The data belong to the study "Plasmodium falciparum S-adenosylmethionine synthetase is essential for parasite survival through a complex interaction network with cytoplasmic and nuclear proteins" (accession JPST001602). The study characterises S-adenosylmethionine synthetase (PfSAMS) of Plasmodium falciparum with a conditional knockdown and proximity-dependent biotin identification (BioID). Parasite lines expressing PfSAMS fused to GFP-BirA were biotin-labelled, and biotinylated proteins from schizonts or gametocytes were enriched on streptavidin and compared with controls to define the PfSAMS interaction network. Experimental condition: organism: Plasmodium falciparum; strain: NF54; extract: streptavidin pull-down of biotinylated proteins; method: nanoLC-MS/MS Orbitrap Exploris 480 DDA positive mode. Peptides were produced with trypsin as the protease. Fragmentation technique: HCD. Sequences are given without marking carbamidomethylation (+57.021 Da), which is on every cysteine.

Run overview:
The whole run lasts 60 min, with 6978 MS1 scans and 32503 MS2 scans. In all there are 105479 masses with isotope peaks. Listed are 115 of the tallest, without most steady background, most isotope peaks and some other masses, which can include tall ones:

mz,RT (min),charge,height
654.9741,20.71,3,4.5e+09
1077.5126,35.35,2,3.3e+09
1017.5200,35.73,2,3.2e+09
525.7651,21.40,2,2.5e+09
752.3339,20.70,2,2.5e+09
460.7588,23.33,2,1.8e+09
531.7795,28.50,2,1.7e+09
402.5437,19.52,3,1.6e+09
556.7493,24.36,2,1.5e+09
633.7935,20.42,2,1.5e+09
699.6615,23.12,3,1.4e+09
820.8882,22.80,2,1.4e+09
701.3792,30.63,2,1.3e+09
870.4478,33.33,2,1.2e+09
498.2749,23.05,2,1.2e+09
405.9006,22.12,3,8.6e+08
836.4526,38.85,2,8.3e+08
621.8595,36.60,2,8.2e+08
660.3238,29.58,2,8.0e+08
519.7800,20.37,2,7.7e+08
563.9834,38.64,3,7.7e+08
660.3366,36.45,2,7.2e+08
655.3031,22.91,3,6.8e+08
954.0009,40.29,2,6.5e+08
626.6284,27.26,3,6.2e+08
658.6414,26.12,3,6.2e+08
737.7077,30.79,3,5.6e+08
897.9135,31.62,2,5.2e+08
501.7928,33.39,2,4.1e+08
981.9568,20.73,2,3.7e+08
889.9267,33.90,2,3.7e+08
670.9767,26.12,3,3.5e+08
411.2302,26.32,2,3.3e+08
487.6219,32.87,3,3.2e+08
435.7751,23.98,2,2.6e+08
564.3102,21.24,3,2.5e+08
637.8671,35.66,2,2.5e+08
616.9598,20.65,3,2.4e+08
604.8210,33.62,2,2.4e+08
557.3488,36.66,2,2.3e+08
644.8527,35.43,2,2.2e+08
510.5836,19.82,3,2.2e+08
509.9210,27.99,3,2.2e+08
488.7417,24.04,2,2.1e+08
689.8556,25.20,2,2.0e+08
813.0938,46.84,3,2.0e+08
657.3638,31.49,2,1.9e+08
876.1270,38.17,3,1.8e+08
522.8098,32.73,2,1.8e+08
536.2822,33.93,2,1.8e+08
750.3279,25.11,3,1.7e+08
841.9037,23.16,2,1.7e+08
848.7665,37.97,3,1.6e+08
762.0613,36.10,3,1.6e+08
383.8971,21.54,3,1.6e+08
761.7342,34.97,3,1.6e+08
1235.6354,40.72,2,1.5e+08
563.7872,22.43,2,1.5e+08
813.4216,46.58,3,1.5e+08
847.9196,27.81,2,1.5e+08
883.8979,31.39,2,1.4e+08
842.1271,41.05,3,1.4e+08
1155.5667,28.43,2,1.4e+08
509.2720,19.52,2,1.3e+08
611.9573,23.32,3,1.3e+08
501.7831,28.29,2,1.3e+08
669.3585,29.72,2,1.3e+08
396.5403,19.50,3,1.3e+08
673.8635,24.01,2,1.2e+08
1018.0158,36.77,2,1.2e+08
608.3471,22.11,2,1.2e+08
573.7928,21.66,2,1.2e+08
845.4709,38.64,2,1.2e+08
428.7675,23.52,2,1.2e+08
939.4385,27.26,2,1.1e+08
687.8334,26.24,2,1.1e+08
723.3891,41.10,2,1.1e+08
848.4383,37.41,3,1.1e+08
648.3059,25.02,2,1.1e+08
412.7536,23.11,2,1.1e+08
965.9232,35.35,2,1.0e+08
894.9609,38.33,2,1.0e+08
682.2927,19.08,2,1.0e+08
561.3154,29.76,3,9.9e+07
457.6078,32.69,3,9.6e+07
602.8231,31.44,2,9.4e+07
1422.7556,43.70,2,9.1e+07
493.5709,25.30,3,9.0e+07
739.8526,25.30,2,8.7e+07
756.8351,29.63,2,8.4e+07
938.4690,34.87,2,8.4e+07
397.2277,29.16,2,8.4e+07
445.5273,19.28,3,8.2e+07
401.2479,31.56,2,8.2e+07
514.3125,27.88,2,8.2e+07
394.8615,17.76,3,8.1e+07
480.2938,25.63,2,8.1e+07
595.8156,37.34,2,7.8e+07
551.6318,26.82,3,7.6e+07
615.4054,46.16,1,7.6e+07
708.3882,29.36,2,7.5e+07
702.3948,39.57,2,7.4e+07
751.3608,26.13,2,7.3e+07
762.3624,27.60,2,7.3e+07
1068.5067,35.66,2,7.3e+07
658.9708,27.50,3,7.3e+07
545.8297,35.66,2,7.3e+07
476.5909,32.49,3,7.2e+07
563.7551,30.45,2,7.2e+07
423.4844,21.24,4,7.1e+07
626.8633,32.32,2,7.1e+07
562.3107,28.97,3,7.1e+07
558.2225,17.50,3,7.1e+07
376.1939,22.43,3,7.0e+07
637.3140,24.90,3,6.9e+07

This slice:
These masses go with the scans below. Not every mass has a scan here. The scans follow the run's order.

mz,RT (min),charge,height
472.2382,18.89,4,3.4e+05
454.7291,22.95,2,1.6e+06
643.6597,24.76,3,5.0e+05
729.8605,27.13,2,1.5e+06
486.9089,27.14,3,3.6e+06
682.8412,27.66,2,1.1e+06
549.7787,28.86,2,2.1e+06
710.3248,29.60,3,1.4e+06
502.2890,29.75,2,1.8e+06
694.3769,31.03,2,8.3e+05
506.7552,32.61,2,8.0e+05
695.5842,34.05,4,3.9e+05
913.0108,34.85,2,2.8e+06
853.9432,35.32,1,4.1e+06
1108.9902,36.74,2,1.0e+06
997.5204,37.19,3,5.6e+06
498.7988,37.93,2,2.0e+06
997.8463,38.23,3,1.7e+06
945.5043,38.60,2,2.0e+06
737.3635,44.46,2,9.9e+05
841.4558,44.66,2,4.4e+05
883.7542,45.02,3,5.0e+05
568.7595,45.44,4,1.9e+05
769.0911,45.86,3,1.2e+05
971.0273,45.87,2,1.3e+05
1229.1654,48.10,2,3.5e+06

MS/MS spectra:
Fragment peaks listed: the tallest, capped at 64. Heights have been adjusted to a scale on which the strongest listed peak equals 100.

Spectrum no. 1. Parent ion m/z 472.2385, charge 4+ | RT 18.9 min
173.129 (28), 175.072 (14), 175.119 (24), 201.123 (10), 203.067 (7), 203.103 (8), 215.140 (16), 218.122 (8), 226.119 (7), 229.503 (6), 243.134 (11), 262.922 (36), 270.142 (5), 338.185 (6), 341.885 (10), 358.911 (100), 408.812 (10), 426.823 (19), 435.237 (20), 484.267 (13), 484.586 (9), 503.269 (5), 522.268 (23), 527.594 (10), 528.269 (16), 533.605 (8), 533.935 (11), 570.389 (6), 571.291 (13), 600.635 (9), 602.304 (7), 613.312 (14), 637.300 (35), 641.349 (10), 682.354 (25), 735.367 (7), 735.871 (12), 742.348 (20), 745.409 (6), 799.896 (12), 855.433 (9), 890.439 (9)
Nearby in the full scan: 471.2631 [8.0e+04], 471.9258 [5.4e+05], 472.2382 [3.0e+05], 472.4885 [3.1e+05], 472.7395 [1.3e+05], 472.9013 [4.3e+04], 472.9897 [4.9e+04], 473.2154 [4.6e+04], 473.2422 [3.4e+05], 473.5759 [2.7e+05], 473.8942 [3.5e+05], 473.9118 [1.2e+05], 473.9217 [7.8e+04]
Fragment ions: 175.119 is y1 | 484.267 is y4 | 613.312 is y5 | 742.348 is y6 | 855.433 is y7 | 735.367 is y12^2+ | 799.896 is y13^2+ | 533.605 is y13^3+ | 571.291 is y14^3+ | 175.072 is b2 | 270.142 is b3-H2O | 533.935 is y13^3+ isotope | 735.871 is y12^2+ isotope
Top candidate: SSLEEDKNKIEEATHR, probability 99%

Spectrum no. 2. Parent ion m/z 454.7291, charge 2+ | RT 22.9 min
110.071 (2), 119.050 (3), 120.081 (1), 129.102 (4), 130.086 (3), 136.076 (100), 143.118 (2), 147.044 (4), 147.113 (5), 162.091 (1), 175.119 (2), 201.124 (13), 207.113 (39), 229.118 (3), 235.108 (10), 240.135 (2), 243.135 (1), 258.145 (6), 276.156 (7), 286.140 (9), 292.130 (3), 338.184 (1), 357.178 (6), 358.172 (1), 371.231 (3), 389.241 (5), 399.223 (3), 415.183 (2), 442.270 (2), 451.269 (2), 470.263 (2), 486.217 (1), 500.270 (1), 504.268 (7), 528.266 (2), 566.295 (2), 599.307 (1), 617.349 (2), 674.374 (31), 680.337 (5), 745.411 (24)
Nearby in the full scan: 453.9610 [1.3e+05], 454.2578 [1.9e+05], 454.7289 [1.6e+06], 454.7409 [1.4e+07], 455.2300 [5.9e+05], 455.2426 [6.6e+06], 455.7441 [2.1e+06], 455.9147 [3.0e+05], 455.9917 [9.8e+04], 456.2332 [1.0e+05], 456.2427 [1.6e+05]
Fragment ions: 175.119 is y1 | 338.184 is y2 | 451.269 is y3 | 566.295 is y4 | 680.337 is y5 | 229.118 is b2 | 201.124 is a2 | 136.076 is immonium Y
Top candidate: DLNDIYR, probability 98%

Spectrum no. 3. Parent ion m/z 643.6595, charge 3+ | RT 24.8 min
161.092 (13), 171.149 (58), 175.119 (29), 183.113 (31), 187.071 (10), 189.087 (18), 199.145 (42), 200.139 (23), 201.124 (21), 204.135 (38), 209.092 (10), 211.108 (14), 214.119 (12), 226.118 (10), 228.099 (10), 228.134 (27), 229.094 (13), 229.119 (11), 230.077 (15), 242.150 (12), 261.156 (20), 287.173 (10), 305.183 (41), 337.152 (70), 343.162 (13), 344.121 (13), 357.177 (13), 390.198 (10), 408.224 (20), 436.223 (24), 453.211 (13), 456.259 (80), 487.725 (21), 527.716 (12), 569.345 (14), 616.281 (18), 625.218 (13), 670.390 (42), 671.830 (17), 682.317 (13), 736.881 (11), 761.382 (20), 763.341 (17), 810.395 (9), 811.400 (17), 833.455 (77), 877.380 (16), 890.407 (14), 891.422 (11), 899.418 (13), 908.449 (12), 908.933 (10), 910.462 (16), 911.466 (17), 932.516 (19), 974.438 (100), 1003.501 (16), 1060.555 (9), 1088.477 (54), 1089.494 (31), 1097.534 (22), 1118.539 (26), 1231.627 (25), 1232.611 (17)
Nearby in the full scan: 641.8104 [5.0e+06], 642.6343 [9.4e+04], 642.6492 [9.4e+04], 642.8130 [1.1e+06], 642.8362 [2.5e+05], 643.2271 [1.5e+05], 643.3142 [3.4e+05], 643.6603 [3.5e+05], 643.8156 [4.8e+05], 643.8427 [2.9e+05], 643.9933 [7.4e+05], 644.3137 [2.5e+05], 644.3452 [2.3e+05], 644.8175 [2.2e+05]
Fragment ions: 390.198 is y3 | 761.382 is y6 | 890.407 is y7 | 1003.501 is y8 | 1118.539 is y9 | 1231.627 is y10 | 736.881 is y12^2+ | 908.449 is y15^2+ | 228.134 is b2 | 671.830 is y11-NH3^2+ | 899.418 is y15-H2O^2+ | 211.108 is b2-NH3 | 200.139 is a2
Top candidate: INNDLQLDLENEKNEK, probability 99%

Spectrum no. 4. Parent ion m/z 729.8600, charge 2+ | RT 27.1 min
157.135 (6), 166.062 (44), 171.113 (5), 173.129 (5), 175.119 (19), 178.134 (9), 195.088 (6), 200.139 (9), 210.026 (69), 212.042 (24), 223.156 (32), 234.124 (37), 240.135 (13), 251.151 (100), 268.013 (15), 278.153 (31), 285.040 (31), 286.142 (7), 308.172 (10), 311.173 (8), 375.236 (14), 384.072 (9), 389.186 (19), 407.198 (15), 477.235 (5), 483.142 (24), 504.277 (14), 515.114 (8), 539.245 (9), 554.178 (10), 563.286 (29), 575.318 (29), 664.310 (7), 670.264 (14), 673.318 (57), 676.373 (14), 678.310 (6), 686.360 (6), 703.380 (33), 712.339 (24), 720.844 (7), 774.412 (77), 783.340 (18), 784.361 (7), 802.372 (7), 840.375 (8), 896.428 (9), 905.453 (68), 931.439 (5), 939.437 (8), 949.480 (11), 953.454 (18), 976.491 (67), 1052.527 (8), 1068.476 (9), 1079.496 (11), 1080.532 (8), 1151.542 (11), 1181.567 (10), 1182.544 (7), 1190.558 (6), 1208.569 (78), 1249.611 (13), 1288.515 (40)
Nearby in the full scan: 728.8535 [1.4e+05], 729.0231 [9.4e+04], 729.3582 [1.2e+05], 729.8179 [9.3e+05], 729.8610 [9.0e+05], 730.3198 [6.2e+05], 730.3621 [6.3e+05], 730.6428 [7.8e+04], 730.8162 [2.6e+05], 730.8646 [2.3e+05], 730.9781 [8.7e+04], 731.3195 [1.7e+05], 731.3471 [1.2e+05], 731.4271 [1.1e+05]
Fragment ions: 278.153 is y2 | 407.198 is y3 | 563.286 is y5 | 676.373 is y6 | 949.480 is y8 | 1151.542 is y10 | 1208.569 is y11 | 673.318 is y12^2+ | 251.151 is b2 | 308.172 is b3 | 670.264 is b6 | 783.340 is b7 | 896.428 is b8 | 953.454 is b9 | 477.235 is b9^2+ | 1052.527 is b10 | 1181.567 is b11 | 389.186 is y3-H2O | 1190.558 is y11-H2O | 664.310 is y12-H2O^2+ | 223.156 is a2 | 286.142 is int(GVE)
Top candidate: LHGSDCILGVEMK, probability 99%

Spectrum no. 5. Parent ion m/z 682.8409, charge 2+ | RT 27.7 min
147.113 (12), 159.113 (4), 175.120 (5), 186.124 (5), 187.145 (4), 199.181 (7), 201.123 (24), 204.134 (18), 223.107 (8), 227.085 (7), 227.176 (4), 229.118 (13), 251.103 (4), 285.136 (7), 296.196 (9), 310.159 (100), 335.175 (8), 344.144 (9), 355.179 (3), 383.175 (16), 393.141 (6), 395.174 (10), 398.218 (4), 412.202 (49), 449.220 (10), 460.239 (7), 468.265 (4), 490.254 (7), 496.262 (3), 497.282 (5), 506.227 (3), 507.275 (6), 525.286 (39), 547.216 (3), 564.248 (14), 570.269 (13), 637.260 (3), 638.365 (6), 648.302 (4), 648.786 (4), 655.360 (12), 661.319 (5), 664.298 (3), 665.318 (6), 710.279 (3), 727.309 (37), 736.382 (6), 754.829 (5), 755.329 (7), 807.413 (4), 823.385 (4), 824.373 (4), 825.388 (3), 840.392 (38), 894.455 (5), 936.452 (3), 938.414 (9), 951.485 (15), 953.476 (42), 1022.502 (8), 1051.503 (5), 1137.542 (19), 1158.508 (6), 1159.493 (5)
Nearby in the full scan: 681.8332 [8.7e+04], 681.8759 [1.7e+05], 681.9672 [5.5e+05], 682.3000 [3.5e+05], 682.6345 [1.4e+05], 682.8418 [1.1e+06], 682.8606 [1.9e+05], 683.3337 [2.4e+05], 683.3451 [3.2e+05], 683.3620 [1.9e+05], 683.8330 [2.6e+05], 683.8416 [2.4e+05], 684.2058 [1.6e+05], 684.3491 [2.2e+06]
Fragment ions: 147.113 is y1 | 204.134 is y2 | 335.175 is y3 | 449.220 is y4 | 564.248 is y5 | 727.309 is y6 | 840.392 is y7 | 953.476 is y8 | 412.202 is b2 | 525.286 is b3 | 638.365 is b4 | 186.124 is y2-H2O | 547.216 is y5-NH3 | 710.279 is y6-NH3 | 936.452 is y8-NH3 | 395.174 is b2-NH3 | 507.275 is b3-H2O | 199.181 is int(II-CO) | 227.176 is int(II) | 393.141 is int(YDN) | 468.265 is int(K(+226.08)I) | 506.227 is int(IYDN)
Top candidate: GK(+226.08)IIYDNMGK, probability 90%

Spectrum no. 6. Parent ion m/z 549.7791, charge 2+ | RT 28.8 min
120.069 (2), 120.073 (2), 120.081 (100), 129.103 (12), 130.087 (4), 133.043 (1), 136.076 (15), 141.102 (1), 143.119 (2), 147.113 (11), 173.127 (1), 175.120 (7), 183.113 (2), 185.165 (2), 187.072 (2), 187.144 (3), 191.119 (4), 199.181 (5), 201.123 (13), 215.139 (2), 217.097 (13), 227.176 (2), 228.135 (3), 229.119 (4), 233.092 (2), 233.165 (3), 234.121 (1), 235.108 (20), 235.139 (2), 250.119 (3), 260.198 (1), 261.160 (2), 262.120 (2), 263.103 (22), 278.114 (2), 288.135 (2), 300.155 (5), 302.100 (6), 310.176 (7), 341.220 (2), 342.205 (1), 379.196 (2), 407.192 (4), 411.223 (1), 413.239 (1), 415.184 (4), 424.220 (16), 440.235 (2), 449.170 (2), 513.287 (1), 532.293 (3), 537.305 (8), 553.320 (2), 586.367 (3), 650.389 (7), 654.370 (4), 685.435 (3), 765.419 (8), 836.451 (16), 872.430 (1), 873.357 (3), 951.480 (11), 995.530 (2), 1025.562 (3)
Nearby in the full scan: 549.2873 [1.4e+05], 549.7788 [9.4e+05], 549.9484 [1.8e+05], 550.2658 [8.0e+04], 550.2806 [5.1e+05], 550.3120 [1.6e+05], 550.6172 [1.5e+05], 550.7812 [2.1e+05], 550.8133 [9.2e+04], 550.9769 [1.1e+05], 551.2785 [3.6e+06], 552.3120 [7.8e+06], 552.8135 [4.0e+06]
Fragment ions: 147.113 is y1 | 310.176 is y2 | 424.220 is y3 | 537.305 is y4 | 650.389 is y5 | 765.419 is y6 | 836.451 is y7 | 951.480 is y8 | 263.103 is b2 | 449.170 is b4 | 129.103 is y1-H2O | 130.087 is y1-NH3 | 407.192 is y3-NH3 | 235.108 is a2 | 187.072 is int(DA) | 199.181 is int(LI-CO) | 201.123 is int(DL-CO) | 227.176 is int(LI) | 228.135 is int(IN) | 229.119 is int(DL) | 250.119 is int(NY-CO) | 278.114 is int(NY) | 300.155 is int(ADL) | 302.100 is int(DAD) | 341.220 is int(LIN) | 342.205 is int(DLI) | 413.239 is int(ADLI) | 415.184 is int(DADL) | 120.081 is immonium F | 136.076 is immonium Y
Top candidate: FDADLINYK, probability 99%

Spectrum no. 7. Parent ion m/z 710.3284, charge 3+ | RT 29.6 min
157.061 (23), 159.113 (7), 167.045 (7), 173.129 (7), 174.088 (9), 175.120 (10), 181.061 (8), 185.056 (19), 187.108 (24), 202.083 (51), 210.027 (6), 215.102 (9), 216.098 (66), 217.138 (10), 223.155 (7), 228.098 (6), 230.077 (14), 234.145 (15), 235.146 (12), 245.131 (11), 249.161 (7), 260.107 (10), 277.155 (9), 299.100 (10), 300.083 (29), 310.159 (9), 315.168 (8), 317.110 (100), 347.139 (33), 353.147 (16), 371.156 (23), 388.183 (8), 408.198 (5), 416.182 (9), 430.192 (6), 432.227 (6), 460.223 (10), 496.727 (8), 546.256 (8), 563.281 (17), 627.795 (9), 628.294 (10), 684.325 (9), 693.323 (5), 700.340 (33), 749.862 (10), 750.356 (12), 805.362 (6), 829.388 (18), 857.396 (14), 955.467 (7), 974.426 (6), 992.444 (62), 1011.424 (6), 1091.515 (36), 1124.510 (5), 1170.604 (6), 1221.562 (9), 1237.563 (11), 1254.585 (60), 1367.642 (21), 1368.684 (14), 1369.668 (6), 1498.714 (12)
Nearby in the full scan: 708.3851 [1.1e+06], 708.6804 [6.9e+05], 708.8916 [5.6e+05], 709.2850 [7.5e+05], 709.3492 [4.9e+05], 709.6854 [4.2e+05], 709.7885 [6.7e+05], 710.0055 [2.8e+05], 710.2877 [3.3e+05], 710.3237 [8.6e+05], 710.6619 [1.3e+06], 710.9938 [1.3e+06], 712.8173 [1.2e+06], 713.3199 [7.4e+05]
Fragment ions: 234.145 is y2 | 563.281 is y5 | 700.340 is y6 | 829.388 is y7 | 992.444 is y8 | 496.727 is y8^2+ | 1091.515 is y9 | 546.256 is y9^2+ | 1254.585 is y10 | 627.795 is y10^2+ | 1367.642 is y11 | 684.325 is y11^2+ | 1498.714 is y12 | 749.862 is y12^2+ | 857.396 is y14^2+ | 202.083 is b2 | 317.110 is b3 | 416.182 is b4 | 974.426 is y8-H2O | 1237.563 is y10-NH3 | 805.362 is y13-NH3^2+ | 185.056 is b2-NH3 | 299.100 is b3-H2O | 300.083 is b3-NH3 | 174.088 is a2 | 388.183 is a4 | 159.113 is int(VS-CO) | 187.108 is int(VS) | 215.102 is int(DV) | 216.098 is int(SQ) | 217.138 is int(MI-CO) | 230.077 is int(ND) | 245.131 is int(MI) | 249.161 is int(IY-CO) | 260.107 is int(QM) | 277.155 is int(IY) | 315.168 is int(VSQ) | 347.139 is int(SQM) | 408.198 is int(MIY) | 430.192 is int(DVSQ) | 460.223 is int(SQMI) | 628.294 is y10^2+ isotope
Top candidate: SNDVSQMIYVYEHNTNSK, probability 99%

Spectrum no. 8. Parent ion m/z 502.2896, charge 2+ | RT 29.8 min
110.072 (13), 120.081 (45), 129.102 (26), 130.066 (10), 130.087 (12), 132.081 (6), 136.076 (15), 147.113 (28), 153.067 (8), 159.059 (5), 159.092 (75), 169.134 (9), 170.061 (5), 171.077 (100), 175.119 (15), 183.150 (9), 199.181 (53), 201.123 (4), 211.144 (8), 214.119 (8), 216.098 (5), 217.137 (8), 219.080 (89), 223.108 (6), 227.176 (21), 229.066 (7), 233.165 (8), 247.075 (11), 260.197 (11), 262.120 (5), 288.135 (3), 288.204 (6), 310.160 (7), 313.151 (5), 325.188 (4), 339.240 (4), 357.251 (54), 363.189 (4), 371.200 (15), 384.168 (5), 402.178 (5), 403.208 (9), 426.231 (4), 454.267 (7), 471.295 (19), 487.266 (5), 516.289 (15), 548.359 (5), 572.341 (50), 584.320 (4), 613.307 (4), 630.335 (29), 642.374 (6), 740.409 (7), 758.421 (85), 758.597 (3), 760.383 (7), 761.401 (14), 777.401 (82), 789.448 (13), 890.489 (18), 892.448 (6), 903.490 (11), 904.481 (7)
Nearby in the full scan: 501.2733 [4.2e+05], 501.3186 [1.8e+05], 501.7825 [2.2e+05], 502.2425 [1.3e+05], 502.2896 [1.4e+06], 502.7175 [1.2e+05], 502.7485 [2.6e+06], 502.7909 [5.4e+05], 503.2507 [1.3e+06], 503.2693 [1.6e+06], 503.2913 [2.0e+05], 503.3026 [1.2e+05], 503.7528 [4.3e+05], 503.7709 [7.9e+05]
Fragment ions: 175.119 is y1 | 403.208 is y3 | 516.289 is y4 | 630.335 is y5 | 777.401 is y6 | 890.489 is y7 | 227.176 is b2 | 613.307 is y5-NH3 | 760.383 is y6-NH3 | 199.181 is a2 | 120.081 is immonium F
Top candidate: ILFNLNNR, probability 99%
Probably mixed in: DMWTNPLK, 2+, precursor 502.75. Ions: 147.113 is y1 | 247.075 is b2 | 260.197 is y2 | 357.251 is y3 | 471.295 is y4 | 572.341 is y5 | 758.421 is y6

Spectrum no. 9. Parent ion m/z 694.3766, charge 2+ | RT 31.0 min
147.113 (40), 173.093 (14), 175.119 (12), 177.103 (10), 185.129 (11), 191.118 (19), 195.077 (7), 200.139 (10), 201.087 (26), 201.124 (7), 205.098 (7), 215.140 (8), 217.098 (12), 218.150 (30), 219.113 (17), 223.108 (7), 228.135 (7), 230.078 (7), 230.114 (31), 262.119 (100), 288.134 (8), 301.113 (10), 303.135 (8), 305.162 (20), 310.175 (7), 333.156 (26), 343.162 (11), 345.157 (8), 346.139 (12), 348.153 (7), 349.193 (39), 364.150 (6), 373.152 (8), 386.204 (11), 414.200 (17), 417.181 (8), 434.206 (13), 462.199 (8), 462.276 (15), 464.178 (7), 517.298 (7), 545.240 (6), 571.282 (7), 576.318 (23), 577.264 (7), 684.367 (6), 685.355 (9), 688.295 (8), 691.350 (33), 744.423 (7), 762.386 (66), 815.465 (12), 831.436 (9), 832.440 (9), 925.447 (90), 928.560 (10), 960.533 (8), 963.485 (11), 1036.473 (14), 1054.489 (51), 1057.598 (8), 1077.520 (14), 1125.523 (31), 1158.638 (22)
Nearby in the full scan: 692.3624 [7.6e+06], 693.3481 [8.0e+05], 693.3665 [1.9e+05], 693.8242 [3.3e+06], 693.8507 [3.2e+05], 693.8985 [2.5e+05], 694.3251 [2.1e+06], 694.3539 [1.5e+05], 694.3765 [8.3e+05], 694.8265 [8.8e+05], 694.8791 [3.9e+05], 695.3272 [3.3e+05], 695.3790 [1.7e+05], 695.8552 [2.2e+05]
Fragment ions: 147.113 is y1 | 517.298 is y4 | 744.423 is y6 | 815.465 is y7 | 1057.598 is y9 | 1158.638 is y10 | 230.114 is b2 | 386.204 is y3-H2O
Top candidate: TQTELANLLQEK, probability 90%
Probably mixed in: GGFAEYADNLMAK, 2+, precursor 693.82. Ions: 218.150 is y2 | 262.119 is b3 | 333.156 is b4 | 349.193 is y3 | 462.199 is b5 | 462.276 is y4 | 576.318 is y5 | 691.350 is y6 | 762.386 is y7 | 925.447 is y8 | 1054.489 is y9 | 1125.523 is y10

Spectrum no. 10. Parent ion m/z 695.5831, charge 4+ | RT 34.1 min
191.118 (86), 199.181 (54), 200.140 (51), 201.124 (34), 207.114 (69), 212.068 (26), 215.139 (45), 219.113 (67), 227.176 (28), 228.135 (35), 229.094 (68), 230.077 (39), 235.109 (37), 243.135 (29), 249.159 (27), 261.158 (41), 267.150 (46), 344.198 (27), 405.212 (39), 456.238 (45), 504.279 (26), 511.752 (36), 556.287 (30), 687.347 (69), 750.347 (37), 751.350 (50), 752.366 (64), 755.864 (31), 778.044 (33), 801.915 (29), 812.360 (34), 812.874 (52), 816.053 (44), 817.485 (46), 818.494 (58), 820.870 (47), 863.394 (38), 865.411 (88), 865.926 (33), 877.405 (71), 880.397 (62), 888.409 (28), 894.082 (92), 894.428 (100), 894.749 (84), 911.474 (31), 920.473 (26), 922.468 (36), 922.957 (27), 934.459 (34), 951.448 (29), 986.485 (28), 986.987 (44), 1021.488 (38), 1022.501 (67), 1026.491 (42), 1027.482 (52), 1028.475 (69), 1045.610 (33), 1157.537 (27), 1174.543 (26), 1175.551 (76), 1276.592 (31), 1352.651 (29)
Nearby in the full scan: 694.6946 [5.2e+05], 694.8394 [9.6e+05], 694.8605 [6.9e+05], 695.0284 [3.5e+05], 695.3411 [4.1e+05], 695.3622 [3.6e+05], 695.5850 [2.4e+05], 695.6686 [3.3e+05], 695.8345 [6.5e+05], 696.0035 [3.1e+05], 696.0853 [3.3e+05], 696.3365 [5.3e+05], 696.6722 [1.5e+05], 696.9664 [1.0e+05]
Fragment ions: 261.158 is y2 | 405.212 is y4 | 504.279 is y5 | 911.474 is y9 | 456.238 is y9^2+ | 1026.491 is y10 | 687.347 is y13^2+ | 865.926 is y16^2+ | 922.468 is y17^2+ | 816.053 is y22^3+ | 894.082 is y24^3+ | 820.870 is b14^2+ | 877.405 is b15^2+ | 894.428 is y9-NH3 | 1157.537 is y21-NH3^2+ | 812.360 is b14-NH3^2+
Top candidate: VSFDDDEKIEVESFLDHNGVVGSNK, probability 90%

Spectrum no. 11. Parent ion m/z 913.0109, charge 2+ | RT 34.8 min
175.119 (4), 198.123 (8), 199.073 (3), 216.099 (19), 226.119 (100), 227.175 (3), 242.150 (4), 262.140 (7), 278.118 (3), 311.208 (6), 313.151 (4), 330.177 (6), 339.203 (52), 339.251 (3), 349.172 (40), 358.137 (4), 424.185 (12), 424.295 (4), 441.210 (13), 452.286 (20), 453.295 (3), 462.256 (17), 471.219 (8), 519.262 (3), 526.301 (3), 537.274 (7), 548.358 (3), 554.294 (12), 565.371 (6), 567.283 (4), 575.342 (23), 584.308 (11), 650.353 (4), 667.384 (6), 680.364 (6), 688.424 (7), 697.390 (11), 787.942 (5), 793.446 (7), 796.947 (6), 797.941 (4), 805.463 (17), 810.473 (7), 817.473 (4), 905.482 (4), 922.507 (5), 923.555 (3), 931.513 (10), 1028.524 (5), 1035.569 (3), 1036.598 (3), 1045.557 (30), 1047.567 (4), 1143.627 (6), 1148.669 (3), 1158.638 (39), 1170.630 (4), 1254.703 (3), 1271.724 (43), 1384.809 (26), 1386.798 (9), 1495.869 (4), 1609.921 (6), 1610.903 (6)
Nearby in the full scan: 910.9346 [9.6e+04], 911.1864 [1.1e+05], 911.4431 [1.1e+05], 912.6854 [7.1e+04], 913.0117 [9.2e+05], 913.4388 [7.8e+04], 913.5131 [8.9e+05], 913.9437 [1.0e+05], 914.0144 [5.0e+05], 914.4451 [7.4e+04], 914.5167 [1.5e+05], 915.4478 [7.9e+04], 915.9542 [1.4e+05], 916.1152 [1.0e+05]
Fragment ions: 262.140 is y2 | 349.172 is y3 | 462.256 is y4 | 575.342 is y5 | 688.424 is y6 | 817.473 is y7 | 931.513 is y8 | 1045.557 is y9 | 1158.638 is y10 | 1271.724 is y11 | 1384.809 is y12 | 1609.921 is y14 | 805.463 is y14^2+ | 216.099 is b2 | 313.151 is b3 | 441.210 is b4 | 554.294 is b5 | 667.384 is b6 | 1028.524 is y9-NH3 | 1254.703 is y11-NH3 | 796.947 is y14-NH3^2+ | 199.073 is b2-NH3 | 424.185 is b4-NH3 | 537.274 is b5-NH3 | 650.353 is b6-NH3 | 526.301 is a5 | 198.123 is int(PQ-CO) | 226.119 is int(PQ) | 227.175 is int(II) | 242.150 is int(QI) | 339.203 is int(PQI) | 358.137 is int(NNE) | 452.286 is int(PQII) | 471.219 is int(LNNE) | 565.371 is int(PQIIL)
Top candidate: TNPQIILNNEILISDK, probability 99%

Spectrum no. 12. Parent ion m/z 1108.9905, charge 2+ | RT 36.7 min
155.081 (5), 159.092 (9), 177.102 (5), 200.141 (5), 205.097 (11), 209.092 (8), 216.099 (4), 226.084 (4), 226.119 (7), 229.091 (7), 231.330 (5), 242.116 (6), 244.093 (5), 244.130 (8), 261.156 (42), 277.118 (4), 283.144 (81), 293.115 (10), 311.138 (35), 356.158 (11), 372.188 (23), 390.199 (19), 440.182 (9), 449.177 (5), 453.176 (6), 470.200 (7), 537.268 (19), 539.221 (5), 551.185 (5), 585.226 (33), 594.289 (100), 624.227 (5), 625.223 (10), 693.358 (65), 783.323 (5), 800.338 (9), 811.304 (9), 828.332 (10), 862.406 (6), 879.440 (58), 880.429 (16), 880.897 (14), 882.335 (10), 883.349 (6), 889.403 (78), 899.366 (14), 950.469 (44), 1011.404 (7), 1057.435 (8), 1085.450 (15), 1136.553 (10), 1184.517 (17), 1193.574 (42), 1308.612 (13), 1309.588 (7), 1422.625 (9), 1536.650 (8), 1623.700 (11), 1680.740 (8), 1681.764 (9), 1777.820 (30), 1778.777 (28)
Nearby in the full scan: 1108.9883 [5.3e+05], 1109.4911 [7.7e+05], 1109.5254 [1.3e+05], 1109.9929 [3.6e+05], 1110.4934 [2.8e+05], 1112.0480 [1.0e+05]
Fragment ions: 261.156 is y2 | 390.199 is y3 | 537.268 is y4 | 594.289 is y5 | 693.358 is y6 | 879.440 is y7 | 950.469 is y8 | 1136.553 is y9 | 1193.574 is y10 | 1308.612 is y11 | 889.403 is y16^2+ | 311.138 is b2 | 440.182 is b3 | 1623.700 is b14 | 244.130 is y2-NH3 | 372.188 is y3-H2O | 862.406 is y7-NH3 | 880.897 is y16-NH3^2+ | 283.144 is a2 | 155.081 is int(PG) | 177.102 is int(GF-CO) | 205.097 is int(GF) | 216.099 is int(EN-CO) | 226.084 is int(EN-H2O) | 242.116 is int(PGS) | 244.093 is int(EN) | 277.118 is int(FE) | 293.115 is int(YE) | 356.158 is int(PGSN) | 470.200 is int(PGSNN) | 585.226 is int(PGSNND) | 159.092 is immonium W
Top candidate: FYEPGSNNDGWAWVGFENK, probability 99%

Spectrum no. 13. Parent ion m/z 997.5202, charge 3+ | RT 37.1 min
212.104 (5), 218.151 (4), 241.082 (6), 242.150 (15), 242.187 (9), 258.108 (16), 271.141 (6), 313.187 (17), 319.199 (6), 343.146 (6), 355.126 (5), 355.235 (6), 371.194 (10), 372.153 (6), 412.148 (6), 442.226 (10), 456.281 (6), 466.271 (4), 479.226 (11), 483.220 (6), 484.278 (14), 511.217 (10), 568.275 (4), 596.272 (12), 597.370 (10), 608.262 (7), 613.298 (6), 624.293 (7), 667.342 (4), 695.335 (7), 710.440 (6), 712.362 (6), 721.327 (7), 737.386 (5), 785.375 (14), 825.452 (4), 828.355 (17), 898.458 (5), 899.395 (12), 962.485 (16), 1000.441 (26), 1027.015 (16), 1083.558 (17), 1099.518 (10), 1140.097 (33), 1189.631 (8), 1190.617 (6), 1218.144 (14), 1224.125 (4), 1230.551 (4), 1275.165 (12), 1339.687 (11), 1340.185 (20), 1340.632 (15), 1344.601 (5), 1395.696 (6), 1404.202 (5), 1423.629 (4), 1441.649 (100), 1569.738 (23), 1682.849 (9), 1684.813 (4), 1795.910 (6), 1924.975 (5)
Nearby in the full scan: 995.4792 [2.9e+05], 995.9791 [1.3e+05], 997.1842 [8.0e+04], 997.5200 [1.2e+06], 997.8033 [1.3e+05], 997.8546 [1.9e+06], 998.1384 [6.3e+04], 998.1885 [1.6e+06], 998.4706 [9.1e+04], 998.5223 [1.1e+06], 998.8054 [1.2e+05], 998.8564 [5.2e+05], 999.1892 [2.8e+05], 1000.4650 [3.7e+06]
Fragment ions: 218.151 is y2 | 319.199 is y3 | 479.226 is y4 | 608.262 is y5 | 828.355 is y7 | 899.395 is y8 | 1000.441 is y9 | 1099.518 is y10 | 1230.551 is y11 | 1344.601 is y12 | 1441.649 is y13 | 721.327 is y13^2+ | 1569.738 is y14 | 785.375 is y14^2+ | 1682.849 is y15 | 1795.910 is y16 | 898.458 is y16^2+ | 962.485 is y18^2+ | 1027.015 is y19^2+ | 1083.558 is y20^2+ | 1140.097 is y21^2+ | 1189.631 is y22^2+ | 1218.144 is y23^2+ | 1275.165 is y24^2+ | 1339.687 is y25^2+ | 313.187 is b3 | 442.226 is b4 | 613.298 is b6 | 712.362 is b7 | 825.452 is b8 | 1423.629 is y13-H2O | 596.272 is b6-NH3 | 695.335 is b7-NH3 | 212.104 is int(PN) | 242.150 is int(LQ) | 242.187 is int(LK) | 258.108 is int(QE) | 271.141 is int(NGV) | 343.146 is int(PNM) | 355.235 is int(GALL) | 371.194 is int(LQE) | 372.153 is int(QEN) | 1340.185 is y25^2+ isotope
Top candidate: ALQENGVLLEGALLKPNMVTAGYECTAK, probability 99%

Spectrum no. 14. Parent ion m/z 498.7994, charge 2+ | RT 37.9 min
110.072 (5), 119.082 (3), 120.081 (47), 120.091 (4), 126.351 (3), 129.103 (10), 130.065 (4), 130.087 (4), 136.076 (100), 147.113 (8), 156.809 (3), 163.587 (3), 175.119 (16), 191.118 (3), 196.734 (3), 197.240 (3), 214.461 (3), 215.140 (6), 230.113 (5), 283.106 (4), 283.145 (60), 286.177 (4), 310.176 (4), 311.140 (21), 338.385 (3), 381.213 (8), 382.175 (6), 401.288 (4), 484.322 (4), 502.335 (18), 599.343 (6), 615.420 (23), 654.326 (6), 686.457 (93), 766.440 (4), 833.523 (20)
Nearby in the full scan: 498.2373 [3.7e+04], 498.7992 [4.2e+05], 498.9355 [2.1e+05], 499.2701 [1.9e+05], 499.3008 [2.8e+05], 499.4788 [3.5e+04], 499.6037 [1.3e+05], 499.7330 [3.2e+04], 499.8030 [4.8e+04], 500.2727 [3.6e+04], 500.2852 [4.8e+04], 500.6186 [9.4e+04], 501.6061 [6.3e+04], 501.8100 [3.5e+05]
Fragment ions: 175.119 is y1 | 401.288 is y3 | 502.335 is y4 | 615.420 is y5 | 686.457 is y6 | 833.523 is y7 | 311.140 is b2 | 382.175 is b3 | 484.322 is y4-H2O | 283.145 is a2 | 215.140 is int(LT) | 286.177 is int(ALT) | 120.081 is immonium F | 136.076 is immonium Y
Top candidate: YFALTLLR, probability 99%

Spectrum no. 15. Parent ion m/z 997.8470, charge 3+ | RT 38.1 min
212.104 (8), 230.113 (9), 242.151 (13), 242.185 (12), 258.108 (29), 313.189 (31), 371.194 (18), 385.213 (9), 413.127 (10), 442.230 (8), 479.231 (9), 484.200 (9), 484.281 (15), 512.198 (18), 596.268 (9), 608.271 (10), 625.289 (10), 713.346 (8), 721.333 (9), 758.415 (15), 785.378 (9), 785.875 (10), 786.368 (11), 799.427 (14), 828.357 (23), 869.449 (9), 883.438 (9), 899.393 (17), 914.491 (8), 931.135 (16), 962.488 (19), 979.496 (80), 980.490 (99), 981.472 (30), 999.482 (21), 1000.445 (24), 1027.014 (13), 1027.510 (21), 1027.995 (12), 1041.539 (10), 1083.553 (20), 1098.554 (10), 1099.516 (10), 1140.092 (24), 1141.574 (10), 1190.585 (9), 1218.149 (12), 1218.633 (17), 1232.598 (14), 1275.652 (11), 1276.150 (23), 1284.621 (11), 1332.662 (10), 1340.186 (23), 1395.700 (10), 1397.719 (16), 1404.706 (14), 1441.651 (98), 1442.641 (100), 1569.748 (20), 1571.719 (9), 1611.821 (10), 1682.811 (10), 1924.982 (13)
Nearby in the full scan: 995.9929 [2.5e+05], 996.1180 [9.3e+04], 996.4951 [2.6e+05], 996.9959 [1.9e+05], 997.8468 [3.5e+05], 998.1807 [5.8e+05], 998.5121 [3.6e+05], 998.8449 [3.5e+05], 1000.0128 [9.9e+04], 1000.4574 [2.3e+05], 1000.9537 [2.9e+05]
Against scan 13, this peptide measures about 0.98 Da heavier. The peaks in common include that scan's y13^2+, y14, y14^2+, y18^2+, y19^2+, y20^2+, y21^2+ and y23^2+. Moved by the same mass, divided by the ion's charge: that scan's b7 to 713.346, y24^2+ to 1275.652, y25^2+ to 1340.186.
Fragment ions: 479.231 is y4 | 608.271 is y5 | 828.357 is y7 | 899.393 is y8 | 1000.445 is y9 | 1099.516 is y10 | 1441.651 is y13 | 721.333 is y13^2+ | 1569.748 is y14 | 785.378 is y14^2+ | 1682.811 is y15 | 962.488 is y18^2+ | 1027.014 is y19^2+ | 1083.553 is y20^2+ | 1140.092 is y21^2+ | 1218.149 is y23^2+ | 1275.652 is y24^2+ | 1340.186 is y25^2+ | 313.189 is b3 | 442.230 is b4 | 713.346 is b7 | 1395.700 is y26-NH3^2+ | 596.268 is b6-H2O | 212.104 is int(TAG-H2O) | 230.113 is int(TAG) | 242.151 is int(GAL) | 258.108 is int(EGA) | 371.194 is int(LQE) | 385.213 is int(N(+0.98)GVL) | 785.875 is y14^2+ isotope | 1027.510 is y19^2+ isotope | 1276.150 is y24^2+ isotope
Top candidate: ALQEN(+0.98)GVLLEGALLKPNMVTAGYECTAK, probability 90%

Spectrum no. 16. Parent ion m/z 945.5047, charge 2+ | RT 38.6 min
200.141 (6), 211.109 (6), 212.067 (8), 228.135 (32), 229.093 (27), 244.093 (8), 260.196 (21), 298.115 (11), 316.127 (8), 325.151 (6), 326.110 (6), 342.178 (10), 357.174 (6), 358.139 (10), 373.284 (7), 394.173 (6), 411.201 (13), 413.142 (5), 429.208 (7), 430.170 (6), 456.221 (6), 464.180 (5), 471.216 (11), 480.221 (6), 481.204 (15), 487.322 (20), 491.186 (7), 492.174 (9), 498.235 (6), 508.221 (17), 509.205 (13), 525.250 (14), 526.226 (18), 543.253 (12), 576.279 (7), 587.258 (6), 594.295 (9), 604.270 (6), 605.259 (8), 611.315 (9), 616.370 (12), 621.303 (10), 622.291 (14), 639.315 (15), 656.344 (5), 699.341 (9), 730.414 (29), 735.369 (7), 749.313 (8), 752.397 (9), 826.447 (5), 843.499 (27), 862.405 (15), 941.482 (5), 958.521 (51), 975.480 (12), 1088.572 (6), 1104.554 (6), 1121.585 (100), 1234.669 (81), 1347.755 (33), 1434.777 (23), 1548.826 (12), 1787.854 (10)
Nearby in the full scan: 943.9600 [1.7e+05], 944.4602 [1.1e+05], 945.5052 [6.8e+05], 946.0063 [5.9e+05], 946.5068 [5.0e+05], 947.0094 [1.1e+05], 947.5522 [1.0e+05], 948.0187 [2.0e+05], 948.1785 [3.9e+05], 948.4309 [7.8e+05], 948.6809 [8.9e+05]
Fragment ions: 260.196 is y2 | 373.284 is y3 | 487.322 is y4 | 616.370 is y5 | 730.414 is y6 | 843.499 is y7 | 958.521 is y8 | 1121.585 is y9 | 1234.669 is y10 | 1347.755 is y11 | 1434.777 is y12 | 1548.826 is y13 | 228.135 is b2 | 342.178 is b3 | 456.221 is b4 | 543.253 is b5 | 656.344 is b6 | 1104.554 is y9-NH3 | 211.109 is b2-NH3 | 325.151 is b3-NH3 | 525.250 is b5-H2O | 526.226 is b5-NH3 | 639.315 is b6-NH3 | 752.397 is b7-NH3 | 200.141 is a2 | 229.093 is int(NN) | 244.093 is int(NE) | 298.115 is int(NNS-H2O) | 316.127 is int(NNS) | 358.139 is int(NEN) | 429.208 is int(NNSL) | 430.170 is int(NNNS)
Top candidate: LNNNSLLYDINENILK, probability 99%

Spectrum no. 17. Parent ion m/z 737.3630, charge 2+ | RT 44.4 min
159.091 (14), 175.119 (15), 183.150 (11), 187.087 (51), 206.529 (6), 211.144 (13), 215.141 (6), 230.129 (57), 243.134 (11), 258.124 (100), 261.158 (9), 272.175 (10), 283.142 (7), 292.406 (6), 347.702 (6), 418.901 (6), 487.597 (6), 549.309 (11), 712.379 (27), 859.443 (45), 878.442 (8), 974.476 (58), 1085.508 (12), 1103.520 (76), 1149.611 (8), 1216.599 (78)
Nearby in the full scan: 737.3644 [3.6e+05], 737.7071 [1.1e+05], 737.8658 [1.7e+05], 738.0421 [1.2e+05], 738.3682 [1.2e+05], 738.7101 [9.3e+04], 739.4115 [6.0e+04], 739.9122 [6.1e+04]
Fragment ions: 175.119 is y1 | 549.309 is y4 | 712.379 is y5 | 859.443 is y6 | 974.476 is y7 | 1103.520 is y8 | 1216.599 is y9 | 258.124 is b2 | 1085.508 is y8-H2O | 230.129 is a2 | 215.141 is int(LE-CO) | 243.134 is int(LE) | 261.158 is int(FI) | 159.091 is immonium W
Top candidate: AWLEDFYNFIR, probability 99%

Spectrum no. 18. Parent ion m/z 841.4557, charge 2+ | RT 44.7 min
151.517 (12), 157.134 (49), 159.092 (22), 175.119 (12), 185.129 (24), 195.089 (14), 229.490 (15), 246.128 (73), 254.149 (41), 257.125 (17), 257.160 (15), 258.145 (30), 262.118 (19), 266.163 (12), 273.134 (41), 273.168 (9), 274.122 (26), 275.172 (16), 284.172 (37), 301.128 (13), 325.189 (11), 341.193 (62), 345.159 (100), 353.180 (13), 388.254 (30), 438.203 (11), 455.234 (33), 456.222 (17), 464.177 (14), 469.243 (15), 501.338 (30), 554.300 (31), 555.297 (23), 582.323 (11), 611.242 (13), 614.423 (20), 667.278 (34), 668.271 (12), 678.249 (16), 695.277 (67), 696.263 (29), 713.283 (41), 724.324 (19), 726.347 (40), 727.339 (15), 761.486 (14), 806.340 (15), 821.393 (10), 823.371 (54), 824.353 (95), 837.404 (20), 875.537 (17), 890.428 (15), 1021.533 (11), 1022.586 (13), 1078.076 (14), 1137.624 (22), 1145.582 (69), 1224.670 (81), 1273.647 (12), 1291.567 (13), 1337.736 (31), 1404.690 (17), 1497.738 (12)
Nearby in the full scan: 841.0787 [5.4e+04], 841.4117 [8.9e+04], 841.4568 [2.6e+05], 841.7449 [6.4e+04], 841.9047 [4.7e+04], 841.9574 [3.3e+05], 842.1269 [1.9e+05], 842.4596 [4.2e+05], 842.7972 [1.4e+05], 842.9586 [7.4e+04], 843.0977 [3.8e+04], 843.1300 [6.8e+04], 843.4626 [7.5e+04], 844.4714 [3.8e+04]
Fragment ions: 275.172 is y2 | 388.254 is y3 | 501.338 is y4 | 614.423 is y5 | 761.486 is y6 | 875.537 is y7 | 1022.586 is y8 | 1137.624 is y9 | 1224.670 is y10 | 1337.736 is y11 | 185.129 is b2 | 345.159 is b3 | 257.160 is y2-H2O | 258.145 is y2-NH3 | 157.134 is a2 | 464.177 is int(SDFN)
Top candidate: ALCISDFNFLLIQK, probability 99%

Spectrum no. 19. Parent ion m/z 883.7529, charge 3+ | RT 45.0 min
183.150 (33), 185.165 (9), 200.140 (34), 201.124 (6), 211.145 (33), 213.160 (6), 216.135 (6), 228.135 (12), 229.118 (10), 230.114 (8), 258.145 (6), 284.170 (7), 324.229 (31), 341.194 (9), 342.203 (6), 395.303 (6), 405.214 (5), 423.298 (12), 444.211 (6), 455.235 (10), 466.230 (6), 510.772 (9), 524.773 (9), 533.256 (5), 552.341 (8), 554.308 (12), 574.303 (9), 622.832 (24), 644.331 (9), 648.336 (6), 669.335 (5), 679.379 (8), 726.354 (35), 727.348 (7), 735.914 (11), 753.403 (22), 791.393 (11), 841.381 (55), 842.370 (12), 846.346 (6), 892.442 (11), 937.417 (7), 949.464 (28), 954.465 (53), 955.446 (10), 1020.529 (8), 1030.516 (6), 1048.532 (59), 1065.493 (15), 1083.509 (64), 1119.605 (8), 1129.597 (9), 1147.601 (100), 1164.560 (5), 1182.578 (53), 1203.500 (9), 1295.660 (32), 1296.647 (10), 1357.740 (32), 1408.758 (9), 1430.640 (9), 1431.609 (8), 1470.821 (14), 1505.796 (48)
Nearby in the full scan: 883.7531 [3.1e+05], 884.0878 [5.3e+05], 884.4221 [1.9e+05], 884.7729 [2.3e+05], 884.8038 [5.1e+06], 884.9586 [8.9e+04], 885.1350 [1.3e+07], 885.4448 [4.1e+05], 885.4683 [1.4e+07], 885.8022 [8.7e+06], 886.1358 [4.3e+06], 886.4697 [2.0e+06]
Fragment ions: 846.346 is y7 | 1203.500 is y10 | 1430.640 is y12 | 228.135 is b2 | 444.211 is b4 | 791.393 is b7 | 200.140 is a2
Top candidate: NITDIFSDLSLNIEDIDTHECGK, probability 90%

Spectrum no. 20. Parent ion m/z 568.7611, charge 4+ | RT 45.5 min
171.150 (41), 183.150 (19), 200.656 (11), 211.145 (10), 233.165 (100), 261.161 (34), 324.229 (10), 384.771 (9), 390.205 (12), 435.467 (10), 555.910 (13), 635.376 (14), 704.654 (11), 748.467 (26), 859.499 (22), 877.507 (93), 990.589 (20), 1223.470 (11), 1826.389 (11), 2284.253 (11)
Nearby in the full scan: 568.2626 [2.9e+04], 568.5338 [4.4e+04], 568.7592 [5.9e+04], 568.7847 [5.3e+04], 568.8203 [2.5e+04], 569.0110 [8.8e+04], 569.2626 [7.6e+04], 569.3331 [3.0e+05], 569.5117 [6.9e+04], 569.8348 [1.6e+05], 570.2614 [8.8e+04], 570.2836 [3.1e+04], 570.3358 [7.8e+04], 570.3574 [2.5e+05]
Fragment ions: none made
Top candidate: no confident match

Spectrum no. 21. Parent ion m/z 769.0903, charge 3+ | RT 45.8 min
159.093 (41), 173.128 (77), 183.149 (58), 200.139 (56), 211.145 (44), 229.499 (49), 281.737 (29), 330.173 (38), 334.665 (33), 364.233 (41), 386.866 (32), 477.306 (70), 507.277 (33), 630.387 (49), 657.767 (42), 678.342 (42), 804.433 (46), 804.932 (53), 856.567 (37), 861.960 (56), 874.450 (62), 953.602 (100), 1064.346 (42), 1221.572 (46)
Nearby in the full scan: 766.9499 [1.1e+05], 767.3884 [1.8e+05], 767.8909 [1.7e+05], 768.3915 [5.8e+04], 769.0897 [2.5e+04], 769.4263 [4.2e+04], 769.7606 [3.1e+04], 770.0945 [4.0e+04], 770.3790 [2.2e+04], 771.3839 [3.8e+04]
Fragment ions: 630.387 is y5 | 856.567 is y7 | 953.602 is y8 | 477.306 is y8^2+ | 364.233 is b3 | 874.450 is b7 | 1221.572 is b10-H2O
Top candidate: LIHFYEAYDSLPLLIEQLK, probability 90%

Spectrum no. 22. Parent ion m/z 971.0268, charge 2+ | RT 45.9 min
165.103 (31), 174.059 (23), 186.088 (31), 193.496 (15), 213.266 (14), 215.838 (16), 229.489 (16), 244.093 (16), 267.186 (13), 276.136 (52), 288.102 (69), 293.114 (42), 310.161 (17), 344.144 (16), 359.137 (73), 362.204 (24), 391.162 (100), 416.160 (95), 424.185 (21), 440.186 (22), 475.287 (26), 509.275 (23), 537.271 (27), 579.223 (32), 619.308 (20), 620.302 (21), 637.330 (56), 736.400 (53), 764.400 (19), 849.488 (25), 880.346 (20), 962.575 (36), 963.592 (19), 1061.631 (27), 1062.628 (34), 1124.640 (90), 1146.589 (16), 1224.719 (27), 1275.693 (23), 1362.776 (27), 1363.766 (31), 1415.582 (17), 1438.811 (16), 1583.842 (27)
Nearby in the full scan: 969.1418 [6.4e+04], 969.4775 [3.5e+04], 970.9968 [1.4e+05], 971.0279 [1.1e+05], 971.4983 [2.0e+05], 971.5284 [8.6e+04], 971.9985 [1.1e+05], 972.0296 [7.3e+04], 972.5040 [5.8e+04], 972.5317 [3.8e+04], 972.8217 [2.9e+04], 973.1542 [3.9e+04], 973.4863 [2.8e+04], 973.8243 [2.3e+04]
Fragment ions: 475.287 is y4 | 1124.640 is y9 | 276.136 is b2 | 391.162 is b3
Top candidate: FQDIDVVPYYLINLTK, probability 90%

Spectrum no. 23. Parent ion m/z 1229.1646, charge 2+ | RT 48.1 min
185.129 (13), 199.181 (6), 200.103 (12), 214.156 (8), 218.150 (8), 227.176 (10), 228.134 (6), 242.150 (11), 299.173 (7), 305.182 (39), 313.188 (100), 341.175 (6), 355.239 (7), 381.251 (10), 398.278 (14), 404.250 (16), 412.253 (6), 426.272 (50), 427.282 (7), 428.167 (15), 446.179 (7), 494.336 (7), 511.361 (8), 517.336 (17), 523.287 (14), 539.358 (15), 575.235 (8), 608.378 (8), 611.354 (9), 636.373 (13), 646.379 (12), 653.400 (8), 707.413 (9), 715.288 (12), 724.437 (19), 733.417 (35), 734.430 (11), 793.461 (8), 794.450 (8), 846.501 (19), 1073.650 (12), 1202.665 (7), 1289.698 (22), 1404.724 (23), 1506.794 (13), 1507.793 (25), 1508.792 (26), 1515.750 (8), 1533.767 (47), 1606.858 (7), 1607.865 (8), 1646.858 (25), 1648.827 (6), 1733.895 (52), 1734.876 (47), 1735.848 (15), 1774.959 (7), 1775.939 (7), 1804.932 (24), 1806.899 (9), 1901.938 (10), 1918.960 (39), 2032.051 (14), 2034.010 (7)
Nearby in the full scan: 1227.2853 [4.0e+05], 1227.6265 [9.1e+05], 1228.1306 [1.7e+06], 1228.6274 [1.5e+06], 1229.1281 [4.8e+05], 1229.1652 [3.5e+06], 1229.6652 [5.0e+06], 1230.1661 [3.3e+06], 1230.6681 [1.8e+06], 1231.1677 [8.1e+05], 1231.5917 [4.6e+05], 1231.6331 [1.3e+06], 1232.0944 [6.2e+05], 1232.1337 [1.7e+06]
Fragment ions: 218.150 is y2 | 305.182 is y3 | 404.250 is y4 | 517.336 is y5 | 646.379 is y6 | 733.417 is y7 | 846.501 is y8 | 1202.665 is y11 | 1289.698 is y12 | 1404.724 is y13 | 1533.767 is y14 | 1646.858 is y15 | 1733.895 is y16 | 1804.932 is y17 | 1918.960 is y18 | 2032.051 is y19 | 185.129 is b2 | 313.188 is b3 | 426.272 is b4 | 539.358 is b5 | 653.400 is b6 | 724.437 is b7 | 1515.750 is y14-H2O | 1901.938 is y18-NH3 | 636.373 is b6-NH3 | 707.413 is b7-NH3 | 793.461 is b8-H2O | 398.278 is a4 | 511.361 is a5 | 199.181 is int(LL-CO) | 200.103 is int(AQ) | 214.156 is int(QL-CO) | 227.176 is int(LL) | 228.134 is int(LN) | 242.150 is int(QL) | 299.173 is int(LNA) | 412.253 is int(LLNA)
Top candidate: LAQLLNASIEDSENLLSELVSAK, probability 99%

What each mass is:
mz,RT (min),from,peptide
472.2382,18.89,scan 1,SSLEEDKNKIEEATHR
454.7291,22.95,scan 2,DLNDIYR
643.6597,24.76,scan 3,INNDLQLDLENEKNEK
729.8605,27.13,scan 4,LHGSDCILGVEMK
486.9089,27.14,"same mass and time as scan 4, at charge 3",LHGSDCILGVEMK
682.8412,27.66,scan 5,GK(+226.08)IIYDNMGK
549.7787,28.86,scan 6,FDADLINYK
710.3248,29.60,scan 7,SNDVSQMIYVYEHNTNSK
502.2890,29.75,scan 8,ILFNLNNR
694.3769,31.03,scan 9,TQTELANLLQEK
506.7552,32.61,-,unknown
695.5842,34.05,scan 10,VSFDDDEKIEVESFLDHNGVVGSNK
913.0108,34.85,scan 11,TNPQIILNNEILISDK
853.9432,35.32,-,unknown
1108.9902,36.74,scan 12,FYEPGSNNDGWAWVGFENK
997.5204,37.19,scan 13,ALQENGVLLEGALLKPNMVTAGYECTAK
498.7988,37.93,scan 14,YFALTLLR
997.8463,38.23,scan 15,ALQEN(+0.98)GVLLEGALLKPNMVTAGYECTAK
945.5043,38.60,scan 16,LNNNSLLYDINENILK
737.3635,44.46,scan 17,AWLEDFYNFIR
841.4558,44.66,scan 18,ALCISDFNFLLIQK
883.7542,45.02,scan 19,NITDIFSDLSLNIEDIDTHECGK
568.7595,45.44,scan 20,unknown
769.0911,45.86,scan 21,LIHFYEAYDSLPLLIEQLK
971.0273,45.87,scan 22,FQDIDVVPYYLINLTK
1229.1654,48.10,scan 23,LAQLLNASIEDSENLLSELVSAK